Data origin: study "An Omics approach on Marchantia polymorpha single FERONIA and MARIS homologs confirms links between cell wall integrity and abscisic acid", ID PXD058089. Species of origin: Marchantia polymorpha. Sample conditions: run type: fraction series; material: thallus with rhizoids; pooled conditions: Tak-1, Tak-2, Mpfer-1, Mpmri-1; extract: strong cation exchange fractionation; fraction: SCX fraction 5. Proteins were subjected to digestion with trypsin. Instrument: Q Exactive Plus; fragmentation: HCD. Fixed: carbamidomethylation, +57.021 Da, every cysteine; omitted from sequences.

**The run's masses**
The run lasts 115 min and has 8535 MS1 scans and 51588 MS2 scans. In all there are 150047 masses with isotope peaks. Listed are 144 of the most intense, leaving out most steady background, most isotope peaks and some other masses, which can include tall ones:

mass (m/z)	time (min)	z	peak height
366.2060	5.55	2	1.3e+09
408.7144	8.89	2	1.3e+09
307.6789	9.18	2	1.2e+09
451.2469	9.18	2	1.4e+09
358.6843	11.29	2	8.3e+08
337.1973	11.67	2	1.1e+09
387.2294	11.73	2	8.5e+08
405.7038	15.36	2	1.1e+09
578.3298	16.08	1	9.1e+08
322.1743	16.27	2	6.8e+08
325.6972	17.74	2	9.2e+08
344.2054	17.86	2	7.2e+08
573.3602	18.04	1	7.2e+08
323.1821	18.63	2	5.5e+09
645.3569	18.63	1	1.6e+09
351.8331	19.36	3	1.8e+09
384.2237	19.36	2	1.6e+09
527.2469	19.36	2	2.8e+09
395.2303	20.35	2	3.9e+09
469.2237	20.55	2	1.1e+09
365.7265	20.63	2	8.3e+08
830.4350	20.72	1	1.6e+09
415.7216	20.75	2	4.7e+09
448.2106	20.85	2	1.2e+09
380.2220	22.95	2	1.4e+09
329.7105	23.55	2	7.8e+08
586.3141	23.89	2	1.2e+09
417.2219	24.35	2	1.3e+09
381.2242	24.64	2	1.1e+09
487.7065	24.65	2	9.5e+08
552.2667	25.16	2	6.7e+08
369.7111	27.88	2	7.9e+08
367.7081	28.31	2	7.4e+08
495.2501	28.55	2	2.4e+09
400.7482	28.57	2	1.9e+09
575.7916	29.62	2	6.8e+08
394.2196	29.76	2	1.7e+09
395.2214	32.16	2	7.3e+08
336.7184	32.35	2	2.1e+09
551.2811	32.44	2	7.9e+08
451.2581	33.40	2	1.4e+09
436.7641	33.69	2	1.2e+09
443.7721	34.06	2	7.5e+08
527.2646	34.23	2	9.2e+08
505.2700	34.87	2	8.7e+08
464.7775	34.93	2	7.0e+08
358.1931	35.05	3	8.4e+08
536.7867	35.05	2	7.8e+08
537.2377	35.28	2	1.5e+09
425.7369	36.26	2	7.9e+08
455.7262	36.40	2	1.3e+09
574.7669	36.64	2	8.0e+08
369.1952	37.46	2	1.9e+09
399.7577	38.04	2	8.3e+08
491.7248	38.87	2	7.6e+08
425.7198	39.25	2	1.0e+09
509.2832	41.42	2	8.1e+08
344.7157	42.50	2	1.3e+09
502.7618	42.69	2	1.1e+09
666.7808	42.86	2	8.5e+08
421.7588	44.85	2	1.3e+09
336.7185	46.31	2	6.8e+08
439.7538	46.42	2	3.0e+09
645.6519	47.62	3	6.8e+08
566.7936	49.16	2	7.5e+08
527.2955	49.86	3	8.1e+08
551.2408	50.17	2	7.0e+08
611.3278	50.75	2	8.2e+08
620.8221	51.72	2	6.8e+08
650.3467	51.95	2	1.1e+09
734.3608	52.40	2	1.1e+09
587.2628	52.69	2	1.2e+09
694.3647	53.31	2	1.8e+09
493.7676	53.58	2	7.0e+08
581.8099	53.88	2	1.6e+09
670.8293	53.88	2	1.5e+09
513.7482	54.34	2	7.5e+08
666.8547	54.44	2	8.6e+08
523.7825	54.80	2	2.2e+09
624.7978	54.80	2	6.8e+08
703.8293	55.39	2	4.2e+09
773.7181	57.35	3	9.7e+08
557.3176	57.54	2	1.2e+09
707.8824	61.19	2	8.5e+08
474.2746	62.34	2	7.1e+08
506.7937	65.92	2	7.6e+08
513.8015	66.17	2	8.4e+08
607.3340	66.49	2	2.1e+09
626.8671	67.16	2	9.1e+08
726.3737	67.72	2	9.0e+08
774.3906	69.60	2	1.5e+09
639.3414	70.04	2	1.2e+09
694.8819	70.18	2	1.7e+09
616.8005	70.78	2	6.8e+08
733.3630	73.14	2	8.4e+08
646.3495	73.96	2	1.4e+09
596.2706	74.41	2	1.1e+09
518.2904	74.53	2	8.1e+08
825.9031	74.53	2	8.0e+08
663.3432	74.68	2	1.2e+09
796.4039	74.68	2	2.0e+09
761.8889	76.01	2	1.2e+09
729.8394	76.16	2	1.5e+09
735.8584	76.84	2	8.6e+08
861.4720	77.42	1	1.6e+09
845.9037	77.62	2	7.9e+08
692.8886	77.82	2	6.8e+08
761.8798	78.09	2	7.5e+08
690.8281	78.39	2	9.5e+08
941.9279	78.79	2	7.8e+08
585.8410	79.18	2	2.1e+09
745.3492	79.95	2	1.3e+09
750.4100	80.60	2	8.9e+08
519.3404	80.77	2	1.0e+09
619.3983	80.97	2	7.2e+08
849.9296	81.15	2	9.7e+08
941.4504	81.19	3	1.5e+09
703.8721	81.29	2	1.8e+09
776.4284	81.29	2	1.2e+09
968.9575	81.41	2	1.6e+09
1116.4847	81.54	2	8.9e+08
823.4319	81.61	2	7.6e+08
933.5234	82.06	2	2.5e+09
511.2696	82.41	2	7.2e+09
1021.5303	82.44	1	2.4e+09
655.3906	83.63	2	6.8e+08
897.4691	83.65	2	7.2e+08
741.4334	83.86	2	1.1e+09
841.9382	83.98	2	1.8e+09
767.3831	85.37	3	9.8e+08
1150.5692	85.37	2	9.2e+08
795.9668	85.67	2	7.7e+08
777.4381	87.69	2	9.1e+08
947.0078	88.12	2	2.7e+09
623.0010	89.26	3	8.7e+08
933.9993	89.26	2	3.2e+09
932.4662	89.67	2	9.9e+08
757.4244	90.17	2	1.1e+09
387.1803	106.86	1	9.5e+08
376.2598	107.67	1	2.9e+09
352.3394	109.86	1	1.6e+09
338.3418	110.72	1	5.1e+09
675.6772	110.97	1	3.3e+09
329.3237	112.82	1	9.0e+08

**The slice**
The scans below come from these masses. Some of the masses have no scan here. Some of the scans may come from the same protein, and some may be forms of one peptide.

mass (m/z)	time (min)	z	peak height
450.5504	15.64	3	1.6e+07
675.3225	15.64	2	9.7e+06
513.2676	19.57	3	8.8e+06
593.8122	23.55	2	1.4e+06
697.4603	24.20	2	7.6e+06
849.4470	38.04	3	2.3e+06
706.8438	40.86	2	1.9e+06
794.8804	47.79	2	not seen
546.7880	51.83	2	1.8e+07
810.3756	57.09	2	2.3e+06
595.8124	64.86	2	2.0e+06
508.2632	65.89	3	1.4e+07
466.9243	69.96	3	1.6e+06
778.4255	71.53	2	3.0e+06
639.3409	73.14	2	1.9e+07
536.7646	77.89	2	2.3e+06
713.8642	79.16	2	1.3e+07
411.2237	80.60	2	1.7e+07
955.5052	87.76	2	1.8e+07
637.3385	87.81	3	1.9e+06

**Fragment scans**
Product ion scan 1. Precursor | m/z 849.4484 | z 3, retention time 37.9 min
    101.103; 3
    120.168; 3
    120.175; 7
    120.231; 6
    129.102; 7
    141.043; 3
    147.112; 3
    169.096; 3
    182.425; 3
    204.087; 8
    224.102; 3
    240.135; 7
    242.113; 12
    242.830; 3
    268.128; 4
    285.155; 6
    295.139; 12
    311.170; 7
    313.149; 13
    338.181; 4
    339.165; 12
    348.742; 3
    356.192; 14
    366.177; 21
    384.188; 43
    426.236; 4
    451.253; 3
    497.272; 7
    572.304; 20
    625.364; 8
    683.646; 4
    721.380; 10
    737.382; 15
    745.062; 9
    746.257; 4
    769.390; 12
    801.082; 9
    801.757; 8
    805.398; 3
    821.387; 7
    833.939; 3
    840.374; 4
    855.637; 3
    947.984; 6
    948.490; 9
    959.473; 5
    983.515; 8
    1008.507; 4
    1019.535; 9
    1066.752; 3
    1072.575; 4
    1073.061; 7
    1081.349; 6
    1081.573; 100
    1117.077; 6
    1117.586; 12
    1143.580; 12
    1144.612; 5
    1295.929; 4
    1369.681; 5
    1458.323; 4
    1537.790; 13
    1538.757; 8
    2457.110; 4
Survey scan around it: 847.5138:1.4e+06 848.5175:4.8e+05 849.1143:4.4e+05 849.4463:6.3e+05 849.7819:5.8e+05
Top candidate: SGPAAPVASAAKPAPEPPKPTSSSSQK as its M+1 isotope 90%
Source protein: Signal recognition particle subunit SRP72 (Mp_3g01460, A0AAF6AWB6)
Fragment ions:
  147.112 y1
  821.387 y8
  1143.580 y11
  572.304 y11^2+
  1369.681 y13
  1537.790 y15
  769.390 y15^2+
  947.984 y19^2+
  983.515 y20^2+
  1081.573 y22^2+
  1117.077 y23^2+
  242.113 b3
  313.149 b4
  384.188 b5
  129.102 y1-H2O
  1072.575 y22-H2O^2+
  1073.061 y22-NH3^2+
  224.102 b3-H2O
  295.139 b4-H2O
  366.177 b5-H2O
  285.155 a4
  356.192 a5
  169.096 PA internal
  240.135 PAA internal
  426.236 PVASA internal
  497.272 PVASAA internal
  948.490 y19^2+ iso1
  1117.586 y23^2+ iso1

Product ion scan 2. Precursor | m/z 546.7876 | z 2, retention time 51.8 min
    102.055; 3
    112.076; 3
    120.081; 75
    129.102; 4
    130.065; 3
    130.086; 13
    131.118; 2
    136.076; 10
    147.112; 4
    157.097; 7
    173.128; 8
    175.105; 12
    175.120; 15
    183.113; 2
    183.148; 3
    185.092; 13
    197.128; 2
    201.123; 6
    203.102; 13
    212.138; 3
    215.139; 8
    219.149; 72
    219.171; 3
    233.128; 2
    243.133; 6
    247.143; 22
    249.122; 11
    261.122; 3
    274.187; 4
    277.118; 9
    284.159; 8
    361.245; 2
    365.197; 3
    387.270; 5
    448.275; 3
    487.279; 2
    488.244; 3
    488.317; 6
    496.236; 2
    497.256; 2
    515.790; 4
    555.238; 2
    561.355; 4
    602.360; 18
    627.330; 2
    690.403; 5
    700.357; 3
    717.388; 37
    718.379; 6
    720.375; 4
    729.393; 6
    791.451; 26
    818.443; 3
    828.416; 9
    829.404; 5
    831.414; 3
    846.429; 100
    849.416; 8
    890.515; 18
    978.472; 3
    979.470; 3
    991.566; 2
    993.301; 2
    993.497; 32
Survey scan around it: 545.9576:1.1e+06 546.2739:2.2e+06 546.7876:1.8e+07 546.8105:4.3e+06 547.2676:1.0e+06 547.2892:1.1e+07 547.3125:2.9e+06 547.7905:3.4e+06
Top candidate: VFEDNTLVR 99%
Source protein: 4-hydroxy-4-methyl-2-oxoglutarate aldolase (AXG93_3891s1120, A0A176WLT9)
Fragment ions:
  175.120 y1
  274.187 y2
  387.270 y3
  488.317 y4
  602.360 y5
  717.388 y6
  846.429 y7
  993.497 y8
  497.256 y8^2+
  247.143 b2
  700.357 y6-NH3
  828.416 y7-H2O
  829.404 y7-NH3
  488.244 y8-H2O^2+
  219.149 a2
  197.128 TL-H2O internal
  215.139 TL internal
  249.122 FE-CO internal
  277.118 FE internal
  102.055 E immonium
  120.081 F immonium
Likely co-fragmented peptide: TTVTELSTIK [z=2] - y1 147.112, b2 203.102, y3 361.245, y4 448.275, y5 561.355, y6 690.403, y7 791.451, y8 890.515, y9 991.566

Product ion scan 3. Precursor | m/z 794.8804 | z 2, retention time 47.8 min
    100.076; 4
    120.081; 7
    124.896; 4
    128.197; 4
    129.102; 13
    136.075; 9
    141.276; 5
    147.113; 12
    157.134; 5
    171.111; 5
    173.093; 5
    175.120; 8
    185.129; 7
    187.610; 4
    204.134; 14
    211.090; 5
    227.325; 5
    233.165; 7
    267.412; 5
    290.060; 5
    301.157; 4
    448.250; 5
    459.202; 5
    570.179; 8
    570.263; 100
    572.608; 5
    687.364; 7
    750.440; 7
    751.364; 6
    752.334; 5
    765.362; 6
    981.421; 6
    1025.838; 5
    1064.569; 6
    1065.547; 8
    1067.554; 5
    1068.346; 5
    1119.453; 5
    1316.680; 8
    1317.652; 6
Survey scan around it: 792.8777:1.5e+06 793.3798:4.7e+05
Top candidate: not identified

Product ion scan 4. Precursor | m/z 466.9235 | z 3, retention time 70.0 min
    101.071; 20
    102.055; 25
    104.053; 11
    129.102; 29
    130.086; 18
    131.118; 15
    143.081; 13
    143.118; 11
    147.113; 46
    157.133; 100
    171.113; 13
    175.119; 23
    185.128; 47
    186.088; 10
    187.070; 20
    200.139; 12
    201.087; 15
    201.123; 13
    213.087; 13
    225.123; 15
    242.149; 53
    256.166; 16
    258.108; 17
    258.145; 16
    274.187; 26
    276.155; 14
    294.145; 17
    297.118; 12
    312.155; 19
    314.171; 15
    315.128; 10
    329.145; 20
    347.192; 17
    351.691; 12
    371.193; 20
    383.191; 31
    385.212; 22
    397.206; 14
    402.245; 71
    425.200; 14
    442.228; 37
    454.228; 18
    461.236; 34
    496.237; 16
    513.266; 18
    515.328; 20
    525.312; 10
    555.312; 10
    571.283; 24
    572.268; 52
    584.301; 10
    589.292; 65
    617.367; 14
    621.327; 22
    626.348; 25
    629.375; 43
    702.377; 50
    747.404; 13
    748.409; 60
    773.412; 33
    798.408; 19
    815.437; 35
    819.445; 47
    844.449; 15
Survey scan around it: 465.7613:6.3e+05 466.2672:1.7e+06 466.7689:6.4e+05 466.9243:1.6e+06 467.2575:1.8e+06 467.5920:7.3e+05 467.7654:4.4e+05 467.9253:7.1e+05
Top candidate: LQEALAALQNAEK 99%
Source protein: Signal recognition particle subunit SRP72 (Mp_3g01460, A0AAF6AWB6)
Fragment ions:
  147.113 y1
  276.155 y2
  347.192 y3
  461.236 y4
  589.292 y5
  702.377 y6
  351.691 y6^2+
  773.412 y7
  844.449 y8
  242.149 b2
  371.193 b3
  442.228 b4
  555.312 b5
  626.348 b6
  129.102 y1-H2O
  130.086 y1-NH3
  258.145 y2-H2O
  571.283 y5-H2O
  572.268 y5-NH3
  225.123 b2-NH3
  425.200 b4-NH3
  256.166 ALA internal
  297.118 NAE-H2O internal
  314.171 EAL internal
  315.128 NAE internal
  329.145 QEA internal
  101.071 Q immonium
  102.055 E immonium

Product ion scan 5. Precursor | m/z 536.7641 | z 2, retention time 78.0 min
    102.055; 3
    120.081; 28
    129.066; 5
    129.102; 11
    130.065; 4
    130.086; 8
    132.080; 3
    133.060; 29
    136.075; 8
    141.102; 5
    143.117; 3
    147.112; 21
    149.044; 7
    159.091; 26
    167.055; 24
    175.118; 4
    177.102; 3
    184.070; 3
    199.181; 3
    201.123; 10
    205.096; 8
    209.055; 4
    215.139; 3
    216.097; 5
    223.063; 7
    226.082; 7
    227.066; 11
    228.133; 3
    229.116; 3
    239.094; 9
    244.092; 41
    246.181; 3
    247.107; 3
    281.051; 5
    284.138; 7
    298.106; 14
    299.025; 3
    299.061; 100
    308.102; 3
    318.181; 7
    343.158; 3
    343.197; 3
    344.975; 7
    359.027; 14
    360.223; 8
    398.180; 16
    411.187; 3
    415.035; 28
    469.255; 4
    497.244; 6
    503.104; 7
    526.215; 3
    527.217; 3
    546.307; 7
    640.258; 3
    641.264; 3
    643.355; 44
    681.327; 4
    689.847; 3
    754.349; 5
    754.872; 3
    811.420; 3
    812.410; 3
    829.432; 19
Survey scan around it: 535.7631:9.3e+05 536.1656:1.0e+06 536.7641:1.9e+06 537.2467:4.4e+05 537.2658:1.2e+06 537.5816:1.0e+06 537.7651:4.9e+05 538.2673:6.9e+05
Top candidate: DQWPWNVK 99%
Source protein: RRM domain-containing protein (AXG93_613s1070, A0A176VKP4)
Fragment ions:
  147.112 y1
  246.181 y2
  360.223 y3
  546.307 y4
  643.355 y5
  829.432 y6
  244.092 b2
  129.102 y1-H2O
  130.086 y1-NH3
  343.197 y3-NH3
  812.410 y6-NH3
  226.082 b2-H2O
  227.066 b2-NH3
  216.097 a2
  398.180 PWN internal
  159.091 W immonium

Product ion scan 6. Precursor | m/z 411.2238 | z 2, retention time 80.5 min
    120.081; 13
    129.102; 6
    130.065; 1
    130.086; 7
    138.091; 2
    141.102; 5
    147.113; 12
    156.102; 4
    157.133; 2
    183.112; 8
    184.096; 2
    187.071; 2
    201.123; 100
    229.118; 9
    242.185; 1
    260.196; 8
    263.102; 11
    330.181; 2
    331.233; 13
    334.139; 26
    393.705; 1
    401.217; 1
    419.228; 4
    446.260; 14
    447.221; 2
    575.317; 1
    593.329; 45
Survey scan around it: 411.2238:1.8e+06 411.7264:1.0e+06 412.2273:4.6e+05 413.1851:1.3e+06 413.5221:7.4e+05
Top candidate: DLFDALK 99%
Source protein: Signal recognition particle subunit SRP72 (Mp_3g01460, A0AAF6AWB6)
Fragment ions:
  147.113 y1
  260.196 y2
  331.233 y3
  446.260 y4
  593.329 y5
  229.118 b2
  129.102 y1-H2O
  130.086 y1-NH3
  242.185 y2-H2O
  575.317 y5-H2O
  201.123 a2
  187.071 DA internal
  263.102 FD internal
  334.139 FDA internal
  447.221 LFDA internal
  120.081 F immonium

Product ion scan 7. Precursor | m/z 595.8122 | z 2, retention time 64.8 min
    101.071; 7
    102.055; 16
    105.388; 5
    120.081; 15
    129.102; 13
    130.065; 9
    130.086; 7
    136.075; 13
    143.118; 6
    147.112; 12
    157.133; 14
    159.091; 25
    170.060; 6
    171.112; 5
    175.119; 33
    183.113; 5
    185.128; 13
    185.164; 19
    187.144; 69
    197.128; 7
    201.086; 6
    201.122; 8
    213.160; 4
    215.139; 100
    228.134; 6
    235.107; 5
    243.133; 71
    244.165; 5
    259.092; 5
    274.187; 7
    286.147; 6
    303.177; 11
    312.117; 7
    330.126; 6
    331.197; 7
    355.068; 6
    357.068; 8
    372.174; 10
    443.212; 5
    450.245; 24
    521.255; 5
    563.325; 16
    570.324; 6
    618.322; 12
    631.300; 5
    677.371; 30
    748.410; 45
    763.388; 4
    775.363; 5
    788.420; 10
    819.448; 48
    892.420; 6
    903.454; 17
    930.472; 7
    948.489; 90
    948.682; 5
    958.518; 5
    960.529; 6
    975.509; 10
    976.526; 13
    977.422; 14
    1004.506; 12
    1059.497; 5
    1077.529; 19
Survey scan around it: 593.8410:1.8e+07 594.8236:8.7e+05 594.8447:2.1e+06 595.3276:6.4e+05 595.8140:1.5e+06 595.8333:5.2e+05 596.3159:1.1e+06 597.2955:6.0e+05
Top candidate: LEEAANLFQR 99%
Source protein: Signal recognition particle subunit SRP72 (Mp_3g01460, A0AAF6AWB6)
Fragment ions:
  175.119 y1
  303.177 y2
  450.245 y3
  563.325 y4
  677.371 y5
  748.410 y6
  819.448 y7
  948.489 y8
  1077.529 y9
  243.133 b2
  372.174 b3
  443.212 b4
  286.147 y2-NH3
  930.472 y8-H2O
  215.139 a2
  201.086 EA internal
  228.134 NL internal
  259.092 EE internal
  312.117 EEA-H2O internal
  330.126 EEA internal
  101.071 Q immonium
  102.055 E immonium
  120.081 F immonium

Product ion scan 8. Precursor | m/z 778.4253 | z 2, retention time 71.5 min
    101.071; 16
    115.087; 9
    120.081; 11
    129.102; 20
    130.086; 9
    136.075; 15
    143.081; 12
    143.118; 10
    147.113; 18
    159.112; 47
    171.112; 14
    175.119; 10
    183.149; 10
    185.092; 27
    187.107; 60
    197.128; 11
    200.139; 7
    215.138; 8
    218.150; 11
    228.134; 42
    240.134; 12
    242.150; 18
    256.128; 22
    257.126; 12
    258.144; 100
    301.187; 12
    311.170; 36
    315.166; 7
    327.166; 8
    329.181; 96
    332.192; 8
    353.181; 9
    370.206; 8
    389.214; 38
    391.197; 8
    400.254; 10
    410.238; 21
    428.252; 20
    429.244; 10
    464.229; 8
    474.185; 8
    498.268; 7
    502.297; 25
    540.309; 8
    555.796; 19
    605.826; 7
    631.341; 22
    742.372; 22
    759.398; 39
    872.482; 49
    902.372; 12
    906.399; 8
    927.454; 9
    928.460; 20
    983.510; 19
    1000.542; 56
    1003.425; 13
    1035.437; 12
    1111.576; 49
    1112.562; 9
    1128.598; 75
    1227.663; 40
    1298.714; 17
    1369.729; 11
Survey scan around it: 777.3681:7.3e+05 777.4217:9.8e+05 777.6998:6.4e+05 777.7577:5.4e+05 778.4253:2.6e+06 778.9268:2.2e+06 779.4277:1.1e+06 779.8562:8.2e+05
Top candidate: SVAAVQQIQELGNAK 99%
Source protein: Transcription initiation factor TFIID subunit 12 domain-containing protein (AXG93_2015s1120, A0A176W4J6)
Fragment ions:
  147.113 y1
  218.150 y2
  332.192 y3
  389.214 y4
  502.297 y5
  631.341 y6
  759.398 y7
  872.482 y8
  1000.542 y9
  1128.598 y10
  1227.663 y11
  1298.714 y12
  1369.729 y13
  187.107 b2
  258.144 b3
  329.181 b4
  428.252 b5
  129.102 y1-H2O
  130.086 y1-NH3
  200.139 y2-H2O
  315.166 y3-NH3
  742.372 y7-NH3
  983.510 y9-NH3
  1111.576 y10-NH3
  555.796 y10-H2O^2+
  605.826 y11-NH3^2+
  240.134 b3-H2O
  311.170 b4-H2O
  410.238 b5-H2O
  159.112 a2
  301.187 a4
  400.254 a5
  115.087 AA-CO internal
  143.081 AA internal
  143.118 VA-CO internal
  171.112 VA internal
  228.134 VQ internal
  242.150 QI internal
  257.126 QQ internal
  370.206 QQI internal
  498.268 QQIQ internal
  101.071 Q immonium

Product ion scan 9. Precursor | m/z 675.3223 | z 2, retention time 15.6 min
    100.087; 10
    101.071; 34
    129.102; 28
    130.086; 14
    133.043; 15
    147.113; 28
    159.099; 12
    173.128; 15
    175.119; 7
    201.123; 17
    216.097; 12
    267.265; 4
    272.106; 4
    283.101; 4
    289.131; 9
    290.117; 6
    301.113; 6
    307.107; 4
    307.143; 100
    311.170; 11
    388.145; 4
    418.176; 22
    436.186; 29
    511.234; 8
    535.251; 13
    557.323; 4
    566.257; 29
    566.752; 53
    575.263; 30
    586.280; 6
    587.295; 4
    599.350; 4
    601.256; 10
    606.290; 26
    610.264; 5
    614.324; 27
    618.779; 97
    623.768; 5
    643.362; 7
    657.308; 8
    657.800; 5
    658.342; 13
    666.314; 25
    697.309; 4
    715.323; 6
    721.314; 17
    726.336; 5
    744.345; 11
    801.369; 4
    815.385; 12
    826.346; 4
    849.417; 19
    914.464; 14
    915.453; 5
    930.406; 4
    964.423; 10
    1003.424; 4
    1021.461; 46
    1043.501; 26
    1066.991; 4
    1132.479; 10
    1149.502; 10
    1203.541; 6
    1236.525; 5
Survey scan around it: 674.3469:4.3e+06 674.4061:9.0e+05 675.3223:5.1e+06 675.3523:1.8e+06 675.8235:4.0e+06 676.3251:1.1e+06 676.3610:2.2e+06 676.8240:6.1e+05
Top candidate: LSQGDKDAVECK 99%
Source protein: Signal recognition particle subunit SRP72 (Mp_3g01460, A0AAF6AWB6)
Fragment ions:
  147.113 y1
  307.143 y2
  436.186 y3
  535.251 y4
  606.290 y5
  721.314 y6
  849.417 y7
  964.423 y8
  1021.461 y9
  511.234 y9^2+
  1149.502 y10
  575.263 y10^2+
  618.779 y11^2+
  201.123 b2
  744.345 b7
  815.385 b8
  914.464 b9
  1043.501 b10
  1203.541 b11
  129.102 y1-H2O
  130.086 y1-NH3
  289.131 y2-H2O
  290.117 y2-NH3
  418.176 y3-H2O
  1132.479 y10-NH3
  566.257 y10-H2O^2+
  566.752 y10-NH3^2+
  610.264 y11-NH3^2+
  311.170 b3-H2O
  726.336 b7-H2O
  173.128 a2
  666.314 parent-H2O^2+
  216.097 SQ internal
  301.113 QGD internal
  388.145 SQGD internal
  101.071 Q immonium
  133.043 C(cam) immonium

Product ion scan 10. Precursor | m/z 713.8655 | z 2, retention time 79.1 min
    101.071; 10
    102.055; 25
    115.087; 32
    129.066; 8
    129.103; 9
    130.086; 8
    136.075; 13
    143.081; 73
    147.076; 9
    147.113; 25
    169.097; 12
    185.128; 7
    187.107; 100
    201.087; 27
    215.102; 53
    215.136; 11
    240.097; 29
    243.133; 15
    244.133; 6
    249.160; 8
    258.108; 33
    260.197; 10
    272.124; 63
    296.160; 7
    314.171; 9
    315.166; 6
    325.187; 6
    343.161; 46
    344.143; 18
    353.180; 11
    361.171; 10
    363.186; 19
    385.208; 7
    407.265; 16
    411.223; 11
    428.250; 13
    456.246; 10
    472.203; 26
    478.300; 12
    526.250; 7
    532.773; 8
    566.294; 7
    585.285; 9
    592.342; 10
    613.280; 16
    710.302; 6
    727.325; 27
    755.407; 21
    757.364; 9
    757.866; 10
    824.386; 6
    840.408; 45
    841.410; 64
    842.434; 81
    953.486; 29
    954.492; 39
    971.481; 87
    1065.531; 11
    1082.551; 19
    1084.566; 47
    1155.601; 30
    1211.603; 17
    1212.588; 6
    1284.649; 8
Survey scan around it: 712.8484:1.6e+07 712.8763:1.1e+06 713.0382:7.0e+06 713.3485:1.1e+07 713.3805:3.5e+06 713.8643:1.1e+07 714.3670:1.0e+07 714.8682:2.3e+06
Top candidate: AAEALESYNAFLK 99%
Source protein: Signal recognition particle subunit SRP72 (Mp_3g01460, A0AAF6AWB6)
Fragment ions:
  147.113 y1
  260.197 y2
  407.265 y3
  478.300 y4
  592.342 y5
  755.407 y6
  842.434 y7
  971.481 y8
  1084.566 y9
  1155.601 y10
  1284.649 y11
  143.081 b2
  272.124 b3
  343.161 b4
  456.246 b5
  585.285 b6
  129.103 y1-H2O
  130.086 y1-NH3
  115.087 a2
  315.166 a4
  428.250 a5
  185.128 AL internal
  201.087 AE internal
  243.133 LE internal
  296.160 EAL-H2O internal
  314.171 EAL internal
  385.208 AEAL internal
  102.055 E immonium
  136.075 Y immonium

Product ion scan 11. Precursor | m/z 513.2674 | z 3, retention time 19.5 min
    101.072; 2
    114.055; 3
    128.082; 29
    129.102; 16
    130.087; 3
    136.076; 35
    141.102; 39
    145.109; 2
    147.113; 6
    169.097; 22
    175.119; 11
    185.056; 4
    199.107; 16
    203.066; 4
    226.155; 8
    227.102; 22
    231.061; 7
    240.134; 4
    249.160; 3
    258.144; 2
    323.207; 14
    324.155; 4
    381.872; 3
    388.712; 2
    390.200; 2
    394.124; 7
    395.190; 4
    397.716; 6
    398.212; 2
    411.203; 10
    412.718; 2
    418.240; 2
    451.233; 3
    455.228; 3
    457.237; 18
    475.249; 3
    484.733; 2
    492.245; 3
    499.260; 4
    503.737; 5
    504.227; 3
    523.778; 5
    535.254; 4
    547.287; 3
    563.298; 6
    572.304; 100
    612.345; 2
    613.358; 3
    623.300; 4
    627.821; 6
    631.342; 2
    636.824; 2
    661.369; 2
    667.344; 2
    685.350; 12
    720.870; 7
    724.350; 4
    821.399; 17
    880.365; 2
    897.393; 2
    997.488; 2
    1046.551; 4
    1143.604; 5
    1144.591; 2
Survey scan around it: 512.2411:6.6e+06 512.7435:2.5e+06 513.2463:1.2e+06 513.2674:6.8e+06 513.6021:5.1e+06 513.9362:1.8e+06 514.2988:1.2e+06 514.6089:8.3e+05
Top candidate: PAPEPPKPTSSSSQK 99%
Source protein: Signal recognition particle subunit SRP72 (Mp_3g01460, A0AAF6AWB6)
Fragment ions:
  147.113 y1
  623.300 y6
  724.350 y7
  821.399 y8
  411.203 y8^2+
  475.249 y9^2+
  1046.551 y10
  523.778 y10^2+
  1143.604 y11
  572.304 y11^2+
  636.824 y12^2+
  685.350 y13^2+
  457.237 y13^3+
  720.870 y14^2+
  169.097 b2
  395.190 b4
  492.245 b5
  129.102 y1-H2O
  130.087 y1-NH3
  258.144 y2-NH3
  563.298 y11-H2O^2+
  627.821 y12-H2O^2+
  141.102 a2
  199.107 PT internal
  226.155 PK internal
  227.102 PE internal
  323.207 PPK internal
  324.155 PEP internal
  101.072 Q immonium

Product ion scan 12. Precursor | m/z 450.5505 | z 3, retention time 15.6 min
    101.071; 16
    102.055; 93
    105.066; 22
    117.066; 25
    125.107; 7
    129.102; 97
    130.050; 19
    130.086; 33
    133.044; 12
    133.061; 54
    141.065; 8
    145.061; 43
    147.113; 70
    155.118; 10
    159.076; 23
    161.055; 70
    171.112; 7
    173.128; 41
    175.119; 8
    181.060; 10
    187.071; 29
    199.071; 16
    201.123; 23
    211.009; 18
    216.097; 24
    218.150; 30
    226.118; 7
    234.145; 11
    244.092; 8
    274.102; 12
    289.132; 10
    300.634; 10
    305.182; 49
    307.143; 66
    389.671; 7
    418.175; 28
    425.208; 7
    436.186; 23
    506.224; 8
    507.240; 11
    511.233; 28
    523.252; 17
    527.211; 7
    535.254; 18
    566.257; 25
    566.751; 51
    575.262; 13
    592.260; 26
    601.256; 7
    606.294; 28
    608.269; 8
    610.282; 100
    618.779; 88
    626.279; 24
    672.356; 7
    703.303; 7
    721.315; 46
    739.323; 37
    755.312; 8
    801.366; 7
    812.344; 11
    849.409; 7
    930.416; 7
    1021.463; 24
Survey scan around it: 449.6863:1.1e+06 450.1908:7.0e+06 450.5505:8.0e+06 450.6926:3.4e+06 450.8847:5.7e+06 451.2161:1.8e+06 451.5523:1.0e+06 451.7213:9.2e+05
Same neutral mass as scan 9, in a different charge state and at about the same time. Shared peaks include scan 9's y4, y5, y6, y7, y9, y9^2+, y10^2+ and y11^2+.
Top candidate: LSQGDKDAVECK 99%
Source protein: Signal recognition particle subunit SRP72 (Mp_3g01460, A0AAF6AWB6)
Fragment ions:
  147.113 y1
  307.143 y2
  436.186 y3
  535.254 y4
  606.294 y5
  721.315 y6
  849.409 y7
  425.208 y7^2+
  1021.463 y9
  511.233 y9^2+
  575.262 y10^2+
  618.779 y11^2+
  201.123 b2
  129.102 y1-H2O
  130.086 y1-NH3
  289.132 y2-H2O
  418.175 y3-H2O
  703.303 y6-H2O
  566.257 y10-H2O^2+
  566.751 y10-NH3^2+
  173.128 a2
  101.071 Q immonium
  102.055 E immonium
  133.044 C(cam) immonium

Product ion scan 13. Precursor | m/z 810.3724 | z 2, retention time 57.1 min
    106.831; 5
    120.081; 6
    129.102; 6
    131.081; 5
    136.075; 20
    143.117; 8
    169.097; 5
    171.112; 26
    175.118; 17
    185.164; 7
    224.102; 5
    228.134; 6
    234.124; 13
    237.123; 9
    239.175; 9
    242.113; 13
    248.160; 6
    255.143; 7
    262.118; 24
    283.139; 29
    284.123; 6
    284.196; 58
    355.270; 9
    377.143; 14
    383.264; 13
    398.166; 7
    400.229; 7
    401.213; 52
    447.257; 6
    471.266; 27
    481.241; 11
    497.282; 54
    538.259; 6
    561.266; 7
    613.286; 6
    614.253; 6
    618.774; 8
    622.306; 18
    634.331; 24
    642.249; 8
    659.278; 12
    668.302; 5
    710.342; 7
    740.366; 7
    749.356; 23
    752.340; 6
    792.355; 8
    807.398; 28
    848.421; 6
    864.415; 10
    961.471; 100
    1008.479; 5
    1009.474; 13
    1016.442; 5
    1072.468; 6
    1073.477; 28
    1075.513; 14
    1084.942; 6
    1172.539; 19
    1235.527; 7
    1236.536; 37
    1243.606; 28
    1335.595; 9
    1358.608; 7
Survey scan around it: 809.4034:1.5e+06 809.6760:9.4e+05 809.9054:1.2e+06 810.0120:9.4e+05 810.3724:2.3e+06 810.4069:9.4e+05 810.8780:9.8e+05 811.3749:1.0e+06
Top candidate: NFDPANPGPPPDPER 99%
Source protein: Signal recognition particle subunit SRP72 (Mp_3g01460, A0AAF6AWB6)
Fragment ions:
  175.118 y1
  401.213 y3
  613.286 y5
  710.342 y6
  807.398 y7
  864.415 y8
  961.471 y9
  481.241 y9^2+
  1075.513 y10
  538.259 y10^2+
  1243.606 y12
  622.306 y12^2+
  262.118 b2
  377.143 b3
  659.278 b6
  642.249 b6-NH3
  234.124 a2
  283.139 PAN internal
  284.123 DPA internal
  398.166 DPAN internal
  561.266 PGPPPD internal
  120.081 F immonium
Likely co-fragmented peptide: VALVYGQM(ox)NEPPGAR [z=2] - b2 171.112, b3 284.196, b4 383.264, y4 400.229, y5 497.282, y7 740.366

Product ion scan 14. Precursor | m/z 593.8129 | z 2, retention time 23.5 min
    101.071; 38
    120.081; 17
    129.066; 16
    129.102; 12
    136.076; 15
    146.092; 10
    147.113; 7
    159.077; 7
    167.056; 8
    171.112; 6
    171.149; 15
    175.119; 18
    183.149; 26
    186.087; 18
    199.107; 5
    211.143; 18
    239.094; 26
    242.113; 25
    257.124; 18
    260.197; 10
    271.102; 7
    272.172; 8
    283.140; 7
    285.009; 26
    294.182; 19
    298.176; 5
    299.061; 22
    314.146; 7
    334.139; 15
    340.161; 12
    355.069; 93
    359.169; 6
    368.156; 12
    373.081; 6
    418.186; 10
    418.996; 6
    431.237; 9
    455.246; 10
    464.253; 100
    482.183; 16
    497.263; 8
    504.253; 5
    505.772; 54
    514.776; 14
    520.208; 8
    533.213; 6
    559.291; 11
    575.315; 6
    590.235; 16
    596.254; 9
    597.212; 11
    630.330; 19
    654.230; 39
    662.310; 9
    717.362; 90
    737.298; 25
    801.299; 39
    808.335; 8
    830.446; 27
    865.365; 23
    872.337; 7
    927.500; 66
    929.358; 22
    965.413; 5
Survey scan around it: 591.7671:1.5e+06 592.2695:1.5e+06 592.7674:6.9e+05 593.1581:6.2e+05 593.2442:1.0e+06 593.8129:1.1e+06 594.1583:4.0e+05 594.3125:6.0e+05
Top candidate: ASTPLSAQQQR 99%
Source protein: Transcription initiation factor TFIID subunit 12 domain-containing protein (AXG93_2015s1120, A0A176W4J6)
Fragment ions:
  175.119 y1
  431.237 y3
  559.291 y4
  630.330 y5
  717.362 y6
  830.446 y7
  927.500 y8
  464.253 y8^2+
  514.776 y9^2+
  159.077 b2
  455.246 y8-H2O^2+
  505.772 y9-H2O^2+
  242.113 b3-H2O
  298.176 PLS internal
  101.071 Q immonium

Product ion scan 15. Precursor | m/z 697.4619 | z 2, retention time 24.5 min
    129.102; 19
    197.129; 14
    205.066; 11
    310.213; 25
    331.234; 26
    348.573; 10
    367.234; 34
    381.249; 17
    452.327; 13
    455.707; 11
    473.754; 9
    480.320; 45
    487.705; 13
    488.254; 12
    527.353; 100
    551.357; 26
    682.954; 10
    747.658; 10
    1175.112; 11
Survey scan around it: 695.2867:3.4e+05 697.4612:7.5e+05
Top candidate: unidentified

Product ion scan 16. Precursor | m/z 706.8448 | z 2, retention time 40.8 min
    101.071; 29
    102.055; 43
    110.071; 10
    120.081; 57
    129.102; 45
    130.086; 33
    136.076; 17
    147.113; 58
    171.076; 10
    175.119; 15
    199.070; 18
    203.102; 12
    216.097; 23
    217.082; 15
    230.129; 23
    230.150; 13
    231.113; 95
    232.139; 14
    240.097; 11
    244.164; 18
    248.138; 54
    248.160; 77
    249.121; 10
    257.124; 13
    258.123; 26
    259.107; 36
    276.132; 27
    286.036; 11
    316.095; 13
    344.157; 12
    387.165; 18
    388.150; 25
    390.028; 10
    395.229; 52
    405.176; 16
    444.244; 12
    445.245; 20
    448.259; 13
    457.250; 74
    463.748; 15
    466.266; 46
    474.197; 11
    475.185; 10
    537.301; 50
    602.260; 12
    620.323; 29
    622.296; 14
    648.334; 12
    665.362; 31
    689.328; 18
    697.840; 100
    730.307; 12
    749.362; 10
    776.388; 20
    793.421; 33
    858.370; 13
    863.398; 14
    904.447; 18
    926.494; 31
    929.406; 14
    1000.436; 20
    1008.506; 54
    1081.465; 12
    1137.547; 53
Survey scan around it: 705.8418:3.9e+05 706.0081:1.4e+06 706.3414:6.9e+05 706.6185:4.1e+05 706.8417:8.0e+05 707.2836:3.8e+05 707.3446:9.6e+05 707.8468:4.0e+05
Top candidate: QFESQQQAAFTK 99%
Source protein: G-patch domain-containing protein (AXG93_4831s1410, A0A176W8G7)
Fragment ions:
  147.113 y1
  248.160 y2
  395.229 y3
  466.266 y4
  537.301 y5
  665.362 y6
  793.421 y7
  1008.506 y9
  1137.547 y10
  276.132 b2
  405.176 b3
  129.102 y1-H2O
  130.086 y1-NH3
  230.150 y2-H2O
  448.259 y4-H2O
  648.334 y6-NH3
  776.388 y7-NH3
  904.447 y8-NH3
  258.123 b2-H2O
  259.107 b2-NH3
  387.165 b3-H2O
  388.150 b3-NH3
  474.197 b4-H2O
  475.185 b4-NH3
  602.260 b5-H2O
  730.307 b6-H2O
  858.370 b7-H2O
  929.406 b8-H2O
  1000.436 b9-H2O
  101.071 a1
  248.138 a2
  697.840 parent-H2O^2+
  199.070 ES-H2O internal
  216.097 SQ internal
  217.082 ES internal
  231.113 FT-H2O internal
  249.121 FT internal
  257.124 QQ internal
  344.157 SQQ internal
  102.055 E immonium
  120.081 F immonium

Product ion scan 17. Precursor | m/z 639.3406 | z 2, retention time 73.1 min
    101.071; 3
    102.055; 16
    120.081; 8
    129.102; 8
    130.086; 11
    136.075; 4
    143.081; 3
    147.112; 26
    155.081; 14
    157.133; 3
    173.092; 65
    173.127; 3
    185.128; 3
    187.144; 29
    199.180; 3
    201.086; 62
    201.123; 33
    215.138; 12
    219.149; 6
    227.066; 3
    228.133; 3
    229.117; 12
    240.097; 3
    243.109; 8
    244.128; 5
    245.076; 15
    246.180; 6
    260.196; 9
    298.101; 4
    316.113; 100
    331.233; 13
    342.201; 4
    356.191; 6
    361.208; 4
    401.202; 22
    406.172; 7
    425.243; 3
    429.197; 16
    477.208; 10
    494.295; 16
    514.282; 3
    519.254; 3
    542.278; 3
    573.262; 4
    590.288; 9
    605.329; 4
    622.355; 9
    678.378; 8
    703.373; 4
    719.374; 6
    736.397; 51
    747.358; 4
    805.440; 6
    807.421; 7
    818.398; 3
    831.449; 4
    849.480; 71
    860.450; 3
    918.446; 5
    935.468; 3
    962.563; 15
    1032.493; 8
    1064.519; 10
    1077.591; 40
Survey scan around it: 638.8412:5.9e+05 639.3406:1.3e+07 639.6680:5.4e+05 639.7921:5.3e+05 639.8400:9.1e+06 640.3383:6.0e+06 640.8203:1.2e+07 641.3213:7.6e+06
Top candidate: AEDILNQYAIK 99%
Source protein: Signal recognition particle subunit SRP72 (Mp_3g01460, A0AAF6AWB6)
Fragment ions:
  147.112 y1
  260.196 y2
  331.233 y3
  494.295 y4
  622.355 y5
  736.397 y6
  849.480 y7
  425.243 y7^2+
  962.563 y8
  1077.591 y9
  201.086 b2
  316.113 b3
  429.197 b4
  542.278 b5
  129.102 y1-H2O
  130.086 y1-NH3
  605.329 y5-NH3
  719.374 y6-NH3
  298.101 b3-H2O
  173.092 a2
  401.202 a4
  514.282 a5
  157.133 AI-CO internal
  185.128 AI internal
  201.123 DI-CO internal
  227.066 ED-H2O internal
  228.133 LN internal
  229.117 DI internal
  243.109 NQ internal
  245.076 ED internal
  342.201 DIL internal
  356.191 LNQ internal
  406.172 NQY internal
  477.208 NQYA internal
  519.254 LNQY internal
  101.071 Q immonium
  102.055 E immonium
  136.075 Y immonium
Likely co-fragmented peptide: TLEQEGFLDVK [z=2] - b2 215.138, y2 246.180, y3 361.208, y6 678.378, y7 807.421, y9 1064.519

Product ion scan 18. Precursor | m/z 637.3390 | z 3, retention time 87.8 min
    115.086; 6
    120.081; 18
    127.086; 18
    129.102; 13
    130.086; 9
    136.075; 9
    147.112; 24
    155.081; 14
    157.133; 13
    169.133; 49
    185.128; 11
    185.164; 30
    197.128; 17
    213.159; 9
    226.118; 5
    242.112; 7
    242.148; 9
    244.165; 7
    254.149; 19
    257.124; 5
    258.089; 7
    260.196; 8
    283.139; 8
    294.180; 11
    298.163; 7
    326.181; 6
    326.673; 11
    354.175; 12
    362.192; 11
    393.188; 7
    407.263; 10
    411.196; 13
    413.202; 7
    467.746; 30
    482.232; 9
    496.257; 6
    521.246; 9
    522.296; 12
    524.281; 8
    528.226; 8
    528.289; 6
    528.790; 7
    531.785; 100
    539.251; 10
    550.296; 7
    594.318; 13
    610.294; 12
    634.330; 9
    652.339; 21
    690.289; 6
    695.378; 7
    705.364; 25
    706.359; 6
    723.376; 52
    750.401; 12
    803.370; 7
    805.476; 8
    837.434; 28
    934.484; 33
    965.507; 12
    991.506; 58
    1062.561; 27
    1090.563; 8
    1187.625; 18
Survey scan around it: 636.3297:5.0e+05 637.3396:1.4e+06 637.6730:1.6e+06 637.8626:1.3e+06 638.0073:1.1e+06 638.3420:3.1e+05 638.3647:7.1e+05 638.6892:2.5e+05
Top candidate: IAGAGPGAGAPVGPSLDDLFK 99%
Source protein: Signal recognition particle subunit SRP72 (Mp_3g01460, A0AAF6AWB6)
Fragment ions:
  147.112 y1
  294.180 y2
  407.263 y3
  522.296 y4
  750.401 y6
  837.434 y7
  934.484 y8
  467.746 y8^2+
  991.506 y9
  496.257 y9^2+
  1187.625 y11
  594.318 y11^2+
  185.128 b2
  242.148 b3
  524.281 b7
  652.339 b9
  723.376 b10
  129.102 y1-H2O
  130.086 y1-NH3
  634.330 b9-H2O
  705.364 b10-H2O
  157.133 a2
  695.378 a10
  127.086 GP-CO internal
  155.081 GP internal
  169.133 PV-CO internal
  197.128 PV internal
  226.118 AGP internal
  242.112 GPS internal
  254.149 PVG internal
  257.124 AGAG internal
  283.139 GAGP internal
  354.175 PGAGA internal
  413.202 PSLD internal
  528.226 PSLDD internal
  120.081 F immonium

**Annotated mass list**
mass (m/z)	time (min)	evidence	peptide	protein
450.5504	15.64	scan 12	LSQGDKDAVECK	Signal recognition particle subunit SRP72 (A0AAF6AWB6)
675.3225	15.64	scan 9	LSQGDKDAVECK	Signal recognition particle subunit SRP72 (A0AAF6AWB6)
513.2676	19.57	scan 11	PAPEPPKPTSSSSQK	Signal recognition particle subunit SRP72 (A0AAF6AWB6)
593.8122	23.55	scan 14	ASTPLSAQQQR	Transcription initiation factor TFIID subunit 12 domain-containing protein (A0A176W4J6)
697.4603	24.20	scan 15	unknown	-
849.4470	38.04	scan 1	SGPAAPVASAAKPAPEPPKPTSSSSQK as its M+1 isotope	Signal recognition particle subunit SRP72 (A0AAF6AWB6)
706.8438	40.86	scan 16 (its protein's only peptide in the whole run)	QFESQQQAAFTK	G-patch domain-containing protein (A0A176W8G7) (rests on one peptide)
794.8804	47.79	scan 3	unknown	-
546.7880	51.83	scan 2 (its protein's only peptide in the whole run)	VFEDNTLVR	4-hydroxy-4-methyl-2-oxoglutarate aldolase (A0A176WLT9) (rests on one peptide)
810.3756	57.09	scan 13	NFDPANPGPPPDPER	Signal recognition particle subunit SRP72 (A0AAF6AWB6)
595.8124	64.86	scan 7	LEEAANLFQR	Signal recognition particle subunit SRP72 (A0AAF6AWB6)
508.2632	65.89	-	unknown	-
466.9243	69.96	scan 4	LQEALAALQNAEK	Signal recognition particle subunit SRP72 (A0AAF6AWB6)
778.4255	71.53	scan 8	SVAAVQQIQELGNAK	Transcription initiation factor TFIID subunit 12 domain-containing protein (A0A176W4J6)
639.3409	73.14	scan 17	AEDILNQYAIK	Signal recognition particle subunit SRP72 (A0AAF6AWB6)
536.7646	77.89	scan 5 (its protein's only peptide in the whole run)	DQWPWNVK	RRM domain-containing protein (A0A176VKP4) (rests on one peptide)
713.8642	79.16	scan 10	AAEALESYNAFLK	Signal recognition particle subunit SRP72 (A0AAF6AWB6)
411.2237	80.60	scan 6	DLFDALK	Signal recognition particle subunit SRP72 (A0AAF6AWB6)
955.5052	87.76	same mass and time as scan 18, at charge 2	IAGAGPGAGAPVGPSLDDLFK	Signal recognition particle subunit SRP72 (A0AAF6AWB6)
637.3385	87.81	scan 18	IAGAGPGAGAPVGPSLDDLFK	Signal recognition particle subunit SRP72 (A0AAF6AWB6)

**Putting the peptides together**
- Scans 1, 4, 6, 7, 9, 10, 11, 12, 13, 17 and 18: 10 peptides of Signal recognition particle subunit SRP72 (Mp_3g01460, A0AAF6AWB6). These scans cover residues 38-58, 82-93, 132-144, 281-293, 317-323, 407-417, 514-523, 619-633 and 677-703 of its 710 residues.
- Scans 8 and 14: 2 peptides of Transcription initiation factor TFIID subunit 12 domain-containing protein (AXG93_2015s1120, A0A176W4J6). These scans cover residues 457-467 and 799-813 of its 847 residues.